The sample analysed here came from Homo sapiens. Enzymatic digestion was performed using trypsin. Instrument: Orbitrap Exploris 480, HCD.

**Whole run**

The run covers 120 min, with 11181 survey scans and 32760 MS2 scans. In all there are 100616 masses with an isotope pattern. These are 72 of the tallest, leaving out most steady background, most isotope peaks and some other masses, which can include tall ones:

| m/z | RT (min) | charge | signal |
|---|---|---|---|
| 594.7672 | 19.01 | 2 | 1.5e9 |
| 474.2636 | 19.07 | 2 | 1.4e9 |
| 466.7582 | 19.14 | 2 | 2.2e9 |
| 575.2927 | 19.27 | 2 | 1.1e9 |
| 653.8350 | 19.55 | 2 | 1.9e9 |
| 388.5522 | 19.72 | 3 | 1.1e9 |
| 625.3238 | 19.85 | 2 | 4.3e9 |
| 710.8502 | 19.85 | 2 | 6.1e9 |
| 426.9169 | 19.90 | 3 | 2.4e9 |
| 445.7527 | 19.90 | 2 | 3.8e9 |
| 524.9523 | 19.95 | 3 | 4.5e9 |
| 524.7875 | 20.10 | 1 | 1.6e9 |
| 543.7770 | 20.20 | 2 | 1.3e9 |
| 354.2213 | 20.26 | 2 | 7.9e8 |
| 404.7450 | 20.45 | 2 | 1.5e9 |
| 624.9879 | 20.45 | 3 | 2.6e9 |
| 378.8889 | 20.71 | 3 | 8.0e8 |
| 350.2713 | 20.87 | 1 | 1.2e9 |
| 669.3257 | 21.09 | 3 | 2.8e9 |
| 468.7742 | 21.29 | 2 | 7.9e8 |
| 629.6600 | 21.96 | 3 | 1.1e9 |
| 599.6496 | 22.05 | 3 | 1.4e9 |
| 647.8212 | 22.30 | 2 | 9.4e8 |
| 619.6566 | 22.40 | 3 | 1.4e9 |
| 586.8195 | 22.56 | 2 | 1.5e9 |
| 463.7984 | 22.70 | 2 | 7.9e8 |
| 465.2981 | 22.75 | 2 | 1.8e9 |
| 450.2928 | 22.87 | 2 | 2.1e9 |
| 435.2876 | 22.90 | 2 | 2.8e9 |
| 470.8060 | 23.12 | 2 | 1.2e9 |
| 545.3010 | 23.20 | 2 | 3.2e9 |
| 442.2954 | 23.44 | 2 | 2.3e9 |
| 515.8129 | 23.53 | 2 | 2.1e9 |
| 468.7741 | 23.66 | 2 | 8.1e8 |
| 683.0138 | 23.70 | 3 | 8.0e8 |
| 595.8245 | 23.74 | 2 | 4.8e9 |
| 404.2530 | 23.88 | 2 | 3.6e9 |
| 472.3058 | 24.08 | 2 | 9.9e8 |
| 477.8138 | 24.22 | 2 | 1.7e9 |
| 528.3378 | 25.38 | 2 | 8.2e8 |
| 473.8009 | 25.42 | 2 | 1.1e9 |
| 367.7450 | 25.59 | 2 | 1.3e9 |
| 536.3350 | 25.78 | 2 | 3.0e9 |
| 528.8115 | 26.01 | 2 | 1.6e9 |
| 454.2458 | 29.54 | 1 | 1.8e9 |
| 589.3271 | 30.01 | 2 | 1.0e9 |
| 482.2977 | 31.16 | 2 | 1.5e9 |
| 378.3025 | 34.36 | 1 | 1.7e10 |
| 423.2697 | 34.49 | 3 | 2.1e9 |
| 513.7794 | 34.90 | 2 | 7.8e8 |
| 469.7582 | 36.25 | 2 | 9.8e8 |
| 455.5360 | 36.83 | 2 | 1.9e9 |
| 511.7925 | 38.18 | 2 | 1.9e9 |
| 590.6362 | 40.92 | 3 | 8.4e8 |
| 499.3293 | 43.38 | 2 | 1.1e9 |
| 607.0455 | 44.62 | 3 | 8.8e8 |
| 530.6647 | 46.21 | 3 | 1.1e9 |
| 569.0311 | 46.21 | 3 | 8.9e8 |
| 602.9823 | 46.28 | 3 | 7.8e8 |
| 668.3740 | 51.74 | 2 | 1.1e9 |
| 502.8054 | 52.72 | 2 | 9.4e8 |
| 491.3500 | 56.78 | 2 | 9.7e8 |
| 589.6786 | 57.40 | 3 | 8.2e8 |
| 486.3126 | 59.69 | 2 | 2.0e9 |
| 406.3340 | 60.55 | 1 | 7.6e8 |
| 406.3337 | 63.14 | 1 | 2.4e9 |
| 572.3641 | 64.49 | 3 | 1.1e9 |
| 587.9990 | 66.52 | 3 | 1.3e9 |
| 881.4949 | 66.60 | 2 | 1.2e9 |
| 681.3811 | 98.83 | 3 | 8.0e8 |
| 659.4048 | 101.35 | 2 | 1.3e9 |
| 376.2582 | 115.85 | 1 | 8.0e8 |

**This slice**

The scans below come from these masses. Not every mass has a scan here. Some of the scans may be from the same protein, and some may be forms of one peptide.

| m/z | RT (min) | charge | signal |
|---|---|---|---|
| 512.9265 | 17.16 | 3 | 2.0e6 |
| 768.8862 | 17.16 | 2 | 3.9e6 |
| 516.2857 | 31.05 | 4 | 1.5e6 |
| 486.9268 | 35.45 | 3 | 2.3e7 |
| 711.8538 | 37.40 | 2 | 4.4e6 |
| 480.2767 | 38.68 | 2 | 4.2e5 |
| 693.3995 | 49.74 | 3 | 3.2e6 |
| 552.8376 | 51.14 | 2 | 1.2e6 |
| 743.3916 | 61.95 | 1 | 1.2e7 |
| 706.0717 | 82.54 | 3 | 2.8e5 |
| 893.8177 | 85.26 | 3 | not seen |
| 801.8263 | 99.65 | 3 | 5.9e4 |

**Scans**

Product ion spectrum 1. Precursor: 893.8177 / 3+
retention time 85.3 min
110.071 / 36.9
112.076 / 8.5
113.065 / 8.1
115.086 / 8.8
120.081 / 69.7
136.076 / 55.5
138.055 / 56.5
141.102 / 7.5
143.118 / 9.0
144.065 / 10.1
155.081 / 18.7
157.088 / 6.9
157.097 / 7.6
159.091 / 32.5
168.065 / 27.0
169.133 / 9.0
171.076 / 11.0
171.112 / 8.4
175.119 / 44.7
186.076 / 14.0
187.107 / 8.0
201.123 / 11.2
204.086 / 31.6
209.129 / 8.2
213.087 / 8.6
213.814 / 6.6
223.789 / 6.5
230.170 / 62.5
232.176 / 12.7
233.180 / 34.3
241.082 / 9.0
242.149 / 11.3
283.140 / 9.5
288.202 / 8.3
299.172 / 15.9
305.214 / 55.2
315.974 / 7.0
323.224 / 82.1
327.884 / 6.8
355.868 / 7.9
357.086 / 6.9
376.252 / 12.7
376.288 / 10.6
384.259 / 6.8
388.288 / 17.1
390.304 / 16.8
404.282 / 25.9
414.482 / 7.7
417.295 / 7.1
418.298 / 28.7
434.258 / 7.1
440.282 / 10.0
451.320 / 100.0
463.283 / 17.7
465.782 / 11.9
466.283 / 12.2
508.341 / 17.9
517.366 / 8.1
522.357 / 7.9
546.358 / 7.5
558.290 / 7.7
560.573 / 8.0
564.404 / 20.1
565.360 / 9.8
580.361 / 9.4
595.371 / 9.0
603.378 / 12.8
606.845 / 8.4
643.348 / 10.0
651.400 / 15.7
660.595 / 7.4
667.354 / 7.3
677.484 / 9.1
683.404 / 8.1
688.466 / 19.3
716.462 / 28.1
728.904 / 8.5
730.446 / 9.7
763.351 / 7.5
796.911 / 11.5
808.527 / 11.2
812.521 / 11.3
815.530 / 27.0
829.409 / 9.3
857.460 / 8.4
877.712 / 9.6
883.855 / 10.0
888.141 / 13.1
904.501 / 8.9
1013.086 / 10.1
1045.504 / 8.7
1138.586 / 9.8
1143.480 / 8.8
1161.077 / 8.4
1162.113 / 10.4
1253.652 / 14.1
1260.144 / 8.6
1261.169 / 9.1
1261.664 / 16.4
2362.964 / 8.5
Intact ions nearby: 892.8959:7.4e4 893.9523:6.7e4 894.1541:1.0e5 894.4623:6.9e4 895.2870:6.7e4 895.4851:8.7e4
Fragment matches: no ion series assigned
Top candidate: no peptide assigned

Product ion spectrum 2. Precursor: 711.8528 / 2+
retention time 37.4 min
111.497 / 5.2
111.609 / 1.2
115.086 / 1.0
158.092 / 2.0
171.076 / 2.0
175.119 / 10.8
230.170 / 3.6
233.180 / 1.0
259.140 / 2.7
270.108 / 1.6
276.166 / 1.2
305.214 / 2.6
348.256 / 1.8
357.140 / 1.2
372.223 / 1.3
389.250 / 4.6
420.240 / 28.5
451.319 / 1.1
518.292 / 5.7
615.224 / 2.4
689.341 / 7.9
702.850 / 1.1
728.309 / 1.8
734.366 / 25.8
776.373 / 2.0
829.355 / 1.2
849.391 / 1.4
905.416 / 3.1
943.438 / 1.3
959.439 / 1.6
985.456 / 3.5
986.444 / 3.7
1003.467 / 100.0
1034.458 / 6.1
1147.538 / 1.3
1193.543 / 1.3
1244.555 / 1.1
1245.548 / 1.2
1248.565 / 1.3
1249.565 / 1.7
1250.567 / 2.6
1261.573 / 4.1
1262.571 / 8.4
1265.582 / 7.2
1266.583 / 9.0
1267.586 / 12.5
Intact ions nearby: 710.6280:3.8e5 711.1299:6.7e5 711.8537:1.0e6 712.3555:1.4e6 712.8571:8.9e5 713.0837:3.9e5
Fragment matches:
175.119 → y1 +R
276.166 → y2 +T
389.250 → y3 +L
518.292 → y4 +E
734.366 → y6 +SE
849.391 → y7 +D
1003.467 → y9 +PG
420.240 → b1 +[TMTpro]-D
689.341 → b4 +PGD
776.373 → b5 +S
905.416 → b6 +E
1034.458 → b7 +E
1147.538 → b8 +L
158.092 → y1-NH3
259.140 → y2-NH3
372.223 → y3-NH3
985.456 → y9-H2O
986.444 → y9-NH3
702.850 → parent-H2O^2+
270.108 → internal PGD
357.140 → internal PGDS
615.224 → internal PGDSEE
305.214 → whole tag
Top candidate: [TMTpro]-DPGDSEELTR - 99%

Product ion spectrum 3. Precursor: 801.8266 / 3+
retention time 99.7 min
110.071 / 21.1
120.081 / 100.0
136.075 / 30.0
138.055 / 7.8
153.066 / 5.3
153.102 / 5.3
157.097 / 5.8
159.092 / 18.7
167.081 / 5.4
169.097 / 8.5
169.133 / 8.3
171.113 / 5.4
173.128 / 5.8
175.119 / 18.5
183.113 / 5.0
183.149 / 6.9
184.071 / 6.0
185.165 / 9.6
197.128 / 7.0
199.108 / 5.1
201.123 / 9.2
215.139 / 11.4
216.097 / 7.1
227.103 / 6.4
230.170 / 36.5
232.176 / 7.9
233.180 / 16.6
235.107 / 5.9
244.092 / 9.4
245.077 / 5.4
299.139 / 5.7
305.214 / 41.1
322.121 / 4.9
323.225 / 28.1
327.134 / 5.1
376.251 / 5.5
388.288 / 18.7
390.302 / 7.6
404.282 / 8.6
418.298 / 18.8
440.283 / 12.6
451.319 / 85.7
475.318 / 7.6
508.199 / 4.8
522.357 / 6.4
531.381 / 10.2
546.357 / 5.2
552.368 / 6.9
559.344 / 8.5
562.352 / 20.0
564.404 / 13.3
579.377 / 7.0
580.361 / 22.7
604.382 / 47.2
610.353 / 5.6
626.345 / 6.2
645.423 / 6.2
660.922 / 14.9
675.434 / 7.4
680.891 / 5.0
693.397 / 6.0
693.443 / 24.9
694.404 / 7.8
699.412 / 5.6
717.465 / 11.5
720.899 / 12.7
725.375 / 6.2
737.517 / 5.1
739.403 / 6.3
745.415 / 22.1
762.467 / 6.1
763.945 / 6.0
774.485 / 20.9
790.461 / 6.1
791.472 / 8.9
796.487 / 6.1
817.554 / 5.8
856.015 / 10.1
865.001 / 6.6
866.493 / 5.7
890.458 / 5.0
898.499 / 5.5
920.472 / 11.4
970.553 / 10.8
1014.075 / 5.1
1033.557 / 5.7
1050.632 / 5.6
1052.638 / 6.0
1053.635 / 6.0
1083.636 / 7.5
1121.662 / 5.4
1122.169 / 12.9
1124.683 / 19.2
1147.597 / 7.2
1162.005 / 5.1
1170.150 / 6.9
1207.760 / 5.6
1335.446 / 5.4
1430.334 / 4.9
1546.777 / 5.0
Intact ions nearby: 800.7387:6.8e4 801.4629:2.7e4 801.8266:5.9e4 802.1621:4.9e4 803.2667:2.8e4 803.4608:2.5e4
Fragment matches:
451.319 → y1 +K[TMTpro]
580.361 → y2 +E
693.443 → y3 +L
970.553 → y5 +NY
1083.636 → y6 +L
720.899 → y9^2+ +EDI
418.298 → b1 +[TMTpro]-I
531.381 → b2 +L
1207.760 → b5 +K[TMTpro]ED
604.382 → b5^2+
660.922 → b6^2+ +I
717.465 → b7^2+ +L
774.485 → b8^2+ +N
856.015 → b9^2+ +Y
562.352 → y2-H2O
675.434 → y3-H2O
390.302 → a1
790.461 → internal LK[TMTpro]ED
136.075 → imm(Y)
305.214 → whole tag
Top candidate: [TMTpro]-ILK[TMTpro]EDILNYLEK[TMTpro] - 99%

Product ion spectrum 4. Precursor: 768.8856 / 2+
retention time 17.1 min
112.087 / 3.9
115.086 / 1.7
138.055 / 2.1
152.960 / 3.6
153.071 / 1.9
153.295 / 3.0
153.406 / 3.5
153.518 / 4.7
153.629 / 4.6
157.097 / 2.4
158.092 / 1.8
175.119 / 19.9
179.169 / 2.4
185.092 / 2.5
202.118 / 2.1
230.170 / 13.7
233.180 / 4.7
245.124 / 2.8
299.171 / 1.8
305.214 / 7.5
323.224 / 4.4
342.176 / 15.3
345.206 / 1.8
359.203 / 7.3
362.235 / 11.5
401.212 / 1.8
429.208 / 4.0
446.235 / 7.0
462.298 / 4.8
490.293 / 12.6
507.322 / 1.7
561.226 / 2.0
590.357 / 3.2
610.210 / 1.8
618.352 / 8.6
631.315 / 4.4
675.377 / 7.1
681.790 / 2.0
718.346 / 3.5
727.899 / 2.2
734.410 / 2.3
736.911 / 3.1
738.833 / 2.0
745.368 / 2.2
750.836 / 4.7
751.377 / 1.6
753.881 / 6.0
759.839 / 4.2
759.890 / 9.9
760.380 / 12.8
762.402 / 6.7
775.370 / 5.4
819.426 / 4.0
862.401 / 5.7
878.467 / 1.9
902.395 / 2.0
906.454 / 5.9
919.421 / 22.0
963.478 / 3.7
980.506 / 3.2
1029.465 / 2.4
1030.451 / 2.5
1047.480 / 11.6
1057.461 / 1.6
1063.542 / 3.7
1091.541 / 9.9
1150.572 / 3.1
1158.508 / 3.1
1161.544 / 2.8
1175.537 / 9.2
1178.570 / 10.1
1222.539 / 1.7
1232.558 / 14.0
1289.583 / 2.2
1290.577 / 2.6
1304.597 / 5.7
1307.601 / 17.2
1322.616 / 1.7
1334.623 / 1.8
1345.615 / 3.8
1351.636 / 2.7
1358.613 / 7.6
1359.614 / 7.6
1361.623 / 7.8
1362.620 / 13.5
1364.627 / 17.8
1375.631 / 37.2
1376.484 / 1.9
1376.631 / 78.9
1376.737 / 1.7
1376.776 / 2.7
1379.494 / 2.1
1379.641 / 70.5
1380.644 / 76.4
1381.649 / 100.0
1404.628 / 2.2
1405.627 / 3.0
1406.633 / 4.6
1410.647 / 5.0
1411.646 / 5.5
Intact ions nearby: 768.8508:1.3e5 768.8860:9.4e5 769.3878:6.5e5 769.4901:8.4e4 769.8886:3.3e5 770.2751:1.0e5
Fragment matches:
175.119 → y1 +R
359.203 → y3 +PS
446.235 → y4 +S
631.315 → y6 +GQ
718.346 → y7 +S
775.370 → y8 +G
862.401 → y9 +S
919.421 → y10 +G
1047.480 → y11 +Q
1175.537 → y12 +Q
362.235 → b1 +[TMTpro]-G
490.293 → b2 +Q
618.352 → b3 +Q
675.377 → b4 +G
762.402 → b5 +S
819.426 → b6 +G
906.454 → b7 +S
963.478 → b8 +G
1091.541 → b9 +Q
1178.570 → b10 +S
158.092 → y1-NH3
245.124 → y2-NH3
342.176 → y3-NH3
429.208 → y4-NH3
902.395 → y10-NH3
1029.465 → y11-H2O
1030.451 → y11-NH3
1158.508 → y12-NH3
1161.544 → b10-NH3
462.298 → a2
590.357 → a3
734.410 → a5
878.467 → a7
1063.542 → a9
1150.572 → a10
760.380 → parent-NH3^2+
112.087 → imm(R-NH3)
305.214 → whole tag
Top candidate: [TMTpro]-GQQGSGSGQSPSR - 99%

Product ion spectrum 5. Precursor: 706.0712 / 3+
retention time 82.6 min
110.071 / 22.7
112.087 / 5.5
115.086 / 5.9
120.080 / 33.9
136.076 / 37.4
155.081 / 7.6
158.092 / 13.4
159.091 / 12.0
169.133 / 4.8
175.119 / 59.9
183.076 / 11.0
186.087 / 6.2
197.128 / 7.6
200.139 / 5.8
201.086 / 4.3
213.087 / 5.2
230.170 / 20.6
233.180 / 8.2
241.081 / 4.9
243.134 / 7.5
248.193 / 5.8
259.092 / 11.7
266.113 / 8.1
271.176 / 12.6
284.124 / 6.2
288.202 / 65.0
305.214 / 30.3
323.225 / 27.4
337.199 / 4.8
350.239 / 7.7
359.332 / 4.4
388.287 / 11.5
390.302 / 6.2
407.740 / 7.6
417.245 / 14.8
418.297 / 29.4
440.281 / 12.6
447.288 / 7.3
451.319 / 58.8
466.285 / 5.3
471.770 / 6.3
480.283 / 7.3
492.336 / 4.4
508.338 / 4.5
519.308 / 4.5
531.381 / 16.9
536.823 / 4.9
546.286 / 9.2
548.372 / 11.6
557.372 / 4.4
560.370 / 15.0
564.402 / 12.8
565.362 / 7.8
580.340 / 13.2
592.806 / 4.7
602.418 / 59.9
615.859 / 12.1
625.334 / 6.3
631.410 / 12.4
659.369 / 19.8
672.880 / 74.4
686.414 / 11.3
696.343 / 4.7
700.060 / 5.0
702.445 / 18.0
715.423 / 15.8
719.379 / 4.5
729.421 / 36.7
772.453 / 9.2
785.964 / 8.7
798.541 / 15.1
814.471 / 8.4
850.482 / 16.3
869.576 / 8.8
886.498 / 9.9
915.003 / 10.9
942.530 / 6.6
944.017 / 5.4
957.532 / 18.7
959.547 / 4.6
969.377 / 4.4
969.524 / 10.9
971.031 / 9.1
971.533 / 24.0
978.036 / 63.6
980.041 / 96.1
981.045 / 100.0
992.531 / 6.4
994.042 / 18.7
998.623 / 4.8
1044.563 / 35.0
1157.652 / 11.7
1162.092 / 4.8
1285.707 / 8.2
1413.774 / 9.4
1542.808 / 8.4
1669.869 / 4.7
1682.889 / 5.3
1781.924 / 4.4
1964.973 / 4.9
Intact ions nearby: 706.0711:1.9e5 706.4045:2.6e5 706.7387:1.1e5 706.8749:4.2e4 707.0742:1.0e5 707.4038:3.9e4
Fragment matches:
175.119 → y1 +R
288.202 → y2 +L
417.245 → y3 +E
546.286 → y4 +E
659.369 → y5 +I
772.453 → y6 +I
886.498 → y7 +N
957.532 → y8 +A
1044.563 → y9 +S
1157.652 → y10 +L
1285.707 → y11 +Q
1413.774 → y12 +Q
1542.808 → y13 +E
418.297 → b1 +[TMTpro]-I
480.283 → b5^2+
536.823 → b6^2+ +L
580.340 → b7^2+ +S
615.859 → b8^2+ +A
672.880 → b9^2+ +N
729.421 → b10^2+ +I
785.964 → b11^2+ +I
850.482 → b12^2+ +E
915.003 → b13^2+ +E
158.092 → y1-NH3
271.176 → y2-NH3
557.372 → b2-NH3
686.414 → b3-NH3
814.471 → b4-NH3
407.740 → b4-NH3^2+
942.530 → b5-NH3
471.770 → b5-NH3^2+
390.302 → a1
112.087 → imm(R-NH3)
305.214 → whole tag
Top candidate: [TMTpro]-IREQQLSANIIEELR - 99%

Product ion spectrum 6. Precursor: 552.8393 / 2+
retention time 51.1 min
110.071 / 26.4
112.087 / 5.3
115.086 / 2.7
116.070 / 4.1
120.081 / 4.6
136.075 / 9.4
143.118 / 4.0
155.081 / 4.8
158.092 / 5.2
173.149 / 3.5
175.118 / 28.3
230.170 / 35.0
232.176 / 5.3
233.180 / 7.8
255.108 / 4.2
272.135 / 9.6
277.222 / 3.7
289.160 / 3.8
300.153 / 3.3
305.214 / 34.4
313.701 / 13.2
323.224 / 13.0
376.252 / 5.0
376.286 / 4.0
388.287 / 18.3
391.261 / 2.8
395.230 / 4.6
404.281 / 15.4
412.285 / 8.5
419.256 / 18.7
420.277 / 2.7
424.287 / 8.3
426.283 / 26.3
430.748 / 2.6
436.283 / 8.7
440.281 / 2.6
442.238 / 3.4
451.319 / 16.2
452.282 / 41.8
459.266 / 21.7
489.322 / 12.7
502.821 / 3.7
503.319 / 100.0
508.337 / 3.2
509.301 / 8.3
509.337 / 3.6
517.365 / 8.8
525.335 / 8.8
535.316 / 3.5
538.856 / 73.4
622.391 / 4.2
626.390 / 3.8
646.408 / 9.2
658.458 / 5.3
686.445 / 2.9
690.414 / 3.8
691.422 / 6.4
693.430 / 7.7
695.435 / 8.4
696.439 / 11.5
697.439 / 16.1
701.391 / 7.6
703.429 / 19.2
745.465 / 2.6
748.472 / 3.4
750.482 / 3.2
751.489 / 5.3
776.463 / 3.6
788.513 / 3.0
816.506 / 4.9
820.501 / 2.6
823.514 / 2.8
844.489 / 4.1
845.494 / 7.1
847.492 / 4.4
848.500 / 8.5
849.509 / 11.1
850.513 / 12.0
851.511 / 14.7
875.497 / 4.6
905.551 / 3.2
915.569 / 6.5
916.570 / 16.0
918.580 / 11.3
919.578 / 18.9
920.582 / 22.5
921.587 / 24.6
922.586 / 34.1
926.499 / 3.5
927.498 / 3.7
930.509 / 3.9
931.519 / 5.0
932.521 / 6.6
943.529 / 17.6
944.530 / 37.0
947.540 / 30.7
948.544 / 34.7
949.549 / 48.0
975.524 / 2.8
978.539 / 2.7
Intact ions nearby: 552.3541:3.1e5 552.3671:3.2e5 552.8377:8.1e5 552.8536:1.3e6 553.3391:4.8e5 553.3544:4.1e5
Fragment matches:
175.118 → y1 +R
289.160 → y2 +N
459.266 → y4 +GI
701.391 → y6 +IE
404.281 → b1 +[TMTpro]-V
517.365 → b2 +I
646.408 → b3 +E
703.429 → b4 +G
816.506 → b5 +I
158.092 → y1-NH3
272.135 → y2-NH3
442.238 → y4-NH3
376.286 → a1
788.513 → a5
112.087 → imm(R-NH3)
305.214 → whole tag
Top candidate: [TMTpro]-VIEGINR - 90%

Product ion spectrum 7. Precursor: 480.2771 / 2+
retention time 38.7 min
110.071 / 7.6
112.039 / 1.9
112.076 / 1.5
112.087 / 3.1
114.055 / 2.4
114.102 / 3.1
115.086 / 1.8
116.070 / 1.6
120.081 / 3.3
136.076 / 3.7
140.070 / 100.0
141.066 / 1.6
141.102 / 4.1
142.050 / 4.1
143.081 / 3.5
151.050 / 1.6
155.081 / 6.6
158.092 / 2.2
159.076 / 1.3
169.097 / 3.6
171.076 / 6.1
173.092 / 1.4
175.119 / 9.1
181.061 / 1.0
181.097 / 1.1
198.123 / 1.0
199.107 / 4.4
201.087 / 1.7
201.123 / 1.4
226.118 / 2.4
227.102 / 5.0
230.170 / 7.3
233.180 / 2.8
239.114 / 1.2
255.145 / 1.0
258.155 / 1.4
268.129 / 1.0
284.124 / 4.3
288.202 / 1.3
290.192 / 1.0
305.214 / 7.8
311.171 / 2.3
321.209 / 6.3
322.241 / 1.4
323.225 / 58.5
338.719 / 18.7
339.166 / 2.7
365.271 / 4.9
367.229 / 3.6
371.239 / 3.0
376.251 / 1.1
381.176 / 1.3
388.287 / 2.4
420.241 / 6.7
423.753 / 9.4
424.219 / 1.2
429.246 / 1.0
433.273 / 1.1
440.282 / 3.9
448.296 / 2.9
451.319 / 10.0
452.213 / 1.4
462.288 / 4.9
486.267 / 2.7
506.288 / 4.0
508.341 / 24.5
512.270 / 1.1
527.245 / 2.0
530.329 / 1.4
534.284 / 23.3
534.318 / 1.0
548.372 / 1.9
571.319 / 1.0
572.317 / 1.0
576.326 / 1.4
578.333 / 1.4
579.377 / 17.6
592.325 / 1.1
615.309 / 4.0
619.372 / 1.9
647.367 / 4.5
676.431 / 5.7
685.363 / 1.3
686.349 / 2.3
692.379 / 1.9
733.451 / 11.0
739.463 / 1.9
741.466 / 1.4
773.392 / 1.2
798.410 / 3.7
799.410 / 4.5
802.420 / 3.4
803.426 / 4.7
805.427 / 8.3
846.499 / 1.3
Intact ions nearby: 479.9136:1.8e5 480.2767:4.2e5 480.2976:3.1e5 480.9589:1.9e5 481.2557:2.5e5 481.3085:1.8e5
Fragment matches:
451.319 → y1 +K[TMTpro]
579.377 → y3 +GA
676.431 → y4 +P
338.719 → y4^2+
733.451 → y5 +G
367.229 → y5^2+
227.102 → b2 +EP
284.124 → b3 +G
381.176 → b4 +P
199.107 → a2
305.214 → whole tag
Top candidate: EPGPGAK[TMTpro] - 55%; else EPGPAGK[TMTpro] - 20%

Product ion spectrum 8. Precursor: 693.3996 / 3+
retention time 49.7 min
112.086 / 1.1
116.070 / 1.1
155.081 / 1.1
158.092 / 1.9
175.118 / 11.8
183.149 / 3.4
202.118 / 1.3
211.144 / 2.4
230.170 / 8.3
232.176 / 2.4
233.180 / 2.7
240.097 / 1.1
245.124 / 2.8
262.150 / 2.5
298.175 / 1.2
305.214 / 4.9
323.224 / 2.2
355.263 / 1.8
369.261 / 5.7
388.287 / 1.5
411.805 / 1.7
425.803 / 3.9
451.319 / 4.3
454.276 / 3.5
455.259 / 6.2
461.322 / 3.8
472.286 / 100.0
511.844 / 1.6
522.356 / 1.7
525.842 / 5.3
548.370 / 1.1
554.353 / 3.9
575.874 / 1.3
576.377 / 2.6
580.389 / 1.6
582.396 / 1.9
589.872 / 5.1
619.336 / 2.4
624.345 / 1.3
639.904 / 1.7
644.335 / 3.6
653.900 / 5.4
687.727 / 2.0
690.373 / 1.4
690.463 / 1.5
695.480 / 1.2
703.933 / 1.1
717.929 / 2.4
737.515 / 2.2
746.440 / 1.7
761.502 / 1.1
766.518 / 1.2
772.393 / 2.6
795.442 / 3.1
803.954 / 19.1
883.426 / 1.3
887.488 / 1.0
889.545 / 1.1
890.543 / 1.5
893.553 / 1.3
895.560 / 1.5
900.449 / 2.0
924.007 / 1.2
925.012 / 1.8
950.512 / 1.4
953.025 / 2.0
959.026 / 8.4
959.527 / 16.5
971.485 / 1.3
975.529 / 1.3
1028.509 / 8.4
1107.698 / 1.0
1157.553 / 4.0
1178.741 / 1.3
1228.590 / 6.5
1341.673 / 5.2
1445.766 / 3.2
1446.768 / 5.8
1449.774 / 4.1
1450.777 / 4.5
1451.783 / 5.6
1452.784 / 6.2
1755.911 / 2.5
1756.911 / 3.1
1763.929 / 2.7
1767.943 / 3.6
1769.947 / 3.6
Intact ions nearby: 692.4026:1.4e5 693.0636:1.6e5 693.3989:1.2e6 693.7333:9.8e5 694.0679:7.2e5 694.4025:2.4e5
Fragment matches:
175.118 → y1 +R
262.150 → y2 +S
472.286 → y4 +PL
644.335 → y6 +GD
772.393 → y7 +Q
900.449 → y8 +Q
971.485 → y9 +A
1028.509 → y10 +G
1157.553 → y11 +E
1228.590 → y12 +A
1341.673 → y13 +I
737.515 → b1 +[TMTpro]-K[TMTpro]
369.261 → b1^2+
425.803 → b2^2+ +I
461.322 → b3^2+ +A
525.842 → b4^2+ +E
1107.698 → b5 +G
554.353 → b5^2+
1178.741 → b6 +A
589.872 → b6^2+
653.900 → b7^2+ +Q
717.929 → b8^2+ +Q
746.440 → b9^2+ +G
803.954 → b10^2+ +D
158.092 → y1-NH3
245.124 → y2-NH3
454.276 → y4-H2O
455.259 → y4-NH3
883.426 → y8-NH3
795.442 → b10-NH3^2+
687.727 → parent-NH3^3+
183.149 → internal PL-CO
211.144 → internal PL
298.175 → internal PLS
112.086 → imm(R-NH3)
305.214 → whole tag
Top candidate: [TMTpro]-K[TMTpro]IAEGAQQGDPLSR - 99%

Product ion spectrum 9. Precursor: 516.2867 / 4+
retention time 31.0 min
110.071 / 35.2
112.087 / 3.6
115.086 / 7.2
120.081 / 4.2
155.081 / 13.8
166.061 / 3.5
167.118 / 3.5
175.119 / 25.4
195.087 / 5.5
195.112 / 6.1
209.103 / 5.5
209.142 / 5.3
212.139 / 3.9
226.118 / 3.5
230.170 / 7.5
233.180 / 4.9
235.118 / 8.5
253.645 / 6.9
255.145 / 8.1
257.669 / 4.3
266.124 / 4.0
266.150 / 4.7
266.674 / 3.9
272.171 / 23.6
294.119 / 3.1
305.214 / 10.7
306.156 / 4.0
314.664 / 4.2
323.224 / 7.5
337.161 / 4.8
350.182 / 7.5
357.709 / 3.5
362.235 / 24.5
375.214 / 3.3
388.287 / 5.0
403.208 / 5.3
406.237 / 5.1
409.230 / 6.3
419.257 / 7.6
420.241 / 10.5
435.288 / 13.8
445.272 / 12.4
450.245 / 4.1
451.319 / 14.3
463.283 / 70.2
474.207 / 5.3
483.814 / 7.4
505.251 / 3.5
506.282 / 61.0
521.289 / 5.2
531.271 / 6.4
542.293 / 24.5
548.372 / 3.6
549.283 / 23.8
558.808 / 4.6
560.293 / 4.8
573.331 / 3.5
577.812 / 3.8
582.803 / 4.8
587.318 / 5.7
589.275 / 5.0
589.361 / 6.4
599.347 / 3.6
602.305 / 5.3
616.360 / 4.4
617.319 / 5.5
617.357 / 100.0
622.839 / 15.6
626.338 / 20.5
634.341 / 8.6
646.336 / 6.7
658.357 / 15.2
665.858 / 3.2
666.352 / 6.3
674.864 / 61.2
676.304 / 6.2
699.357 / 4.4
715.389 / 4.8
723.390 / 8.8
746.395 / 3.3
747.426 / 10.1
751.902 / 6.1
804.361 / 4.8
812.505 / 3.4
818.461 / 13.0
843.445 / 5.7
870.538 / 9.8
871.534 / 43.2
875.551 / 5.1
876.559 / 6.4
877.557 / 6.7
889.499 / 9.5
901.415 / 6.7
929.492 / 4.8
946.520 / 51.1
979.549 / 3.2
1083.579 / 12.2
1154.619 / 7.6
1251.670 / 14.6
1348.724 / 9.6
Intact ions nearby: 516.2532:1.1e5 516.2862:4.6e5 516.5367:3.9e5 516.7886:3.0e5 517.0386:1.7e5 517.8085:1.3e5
Fragment matches:
175.119 → y1 +R
272.171 → y2 +P
409.230 → y3 +H
506.282 → y4 +P
253.645 → y4^2+
634.341 → y5 +Q
747.426 → y6 +L
818.461 → y7 +A
889.499 → y8 +A
946.520 → y9 +G
1083.579 → y10 +H
542.293 → y10^2+
1154.619 → y11 +A
577.812 → y11^2+
1251.670 → y12 +P
626.338 → y12^2+
1348.724 → y13 +P
674.864 → y13^2+
450.245 → y13^3+
723.390 → y14^2+ +P
751.902 → y15^2+ +G
362.235 → b1 +[TMTpro]-G
463.283 → b2 +T
617.357 → b4 +PG
979.549 → b8
558.808 → b9^2+ +H
587.318 → b10^2+ +G
622.839 → b11^2+ +A
658.357 → b12^2+ +A
255.145 → y2-NH3
617.319 → y5-NH3
929.492 → y9-NH3
666.352 → y13-NH3^2+
445.272 → b2-H2O
599.347 → b4-H2O
435.288 → a2
589.361 → a4
155.081 → internal PG
167.118 → internal PP-CO
195.087 → internal HG
195.112 → internal PP
209.103 → internal AH
226.118 → internal QP
235.118 → internal PH
266.124 → internal AHG
266.150 → internal PPA
306.156 → internal PAH
337.161 → internal AHGA
403.208 → internal PPAH
505.251 → internal PAHGAA
110.071 → imm(H)
112.087 → imm(R-NH3)
305.214 → whole tag
Top candidate: [TMTpro]-GTPGPPPAHGAALQPHPR - 99%

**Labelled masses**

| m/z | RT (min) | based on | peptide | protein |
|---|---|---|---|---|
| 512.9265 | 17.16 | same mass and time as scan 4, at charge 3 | [TMTpro]-GQQGSGSGQSPSR | HRNR, a contaminant |
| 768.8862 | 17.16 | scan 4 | [TMTpro]-GQQGSGSGQSPSR | HRNR, a contaminant |
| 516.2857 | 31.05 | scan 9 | [TMTpro]-GTPGPPPAHGAALQPHPR | TRIP6 |
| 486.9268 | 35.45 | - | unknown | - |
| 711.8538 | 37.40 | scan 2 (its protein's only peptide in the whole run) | [TMTpro]-DPGDSEELTR | C1orf198 (rests on one peptide) |
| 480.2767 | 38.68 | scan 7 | EPGPGAK[TMTpro] (uncertain) | TRIP6, if the peptide is right |
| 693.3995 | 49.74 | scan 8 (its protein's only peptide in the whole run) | [TMTpro]-K[TMTpro]IAEGAQQGDPLSR | NAGK (rests on one peptide) |
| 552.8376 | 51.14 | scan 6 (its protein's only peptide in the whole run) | [TMTpro]-VIEGINR | SBSN (rests on one peptide) |
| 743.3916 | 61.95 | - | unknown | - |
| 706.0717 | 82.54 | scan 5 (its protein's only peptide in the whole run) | [TMTpro]-IREQQLSANIIEELR | SRPX2 (rests on one peptide) |
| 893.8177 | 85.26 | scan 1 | unknown | - |
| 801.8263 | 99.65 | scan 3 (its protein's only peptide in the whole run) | [TMTpro]-ILK[TMTpro]EDILNYLEK[TMTpro] | DBT (rests on one peptide) |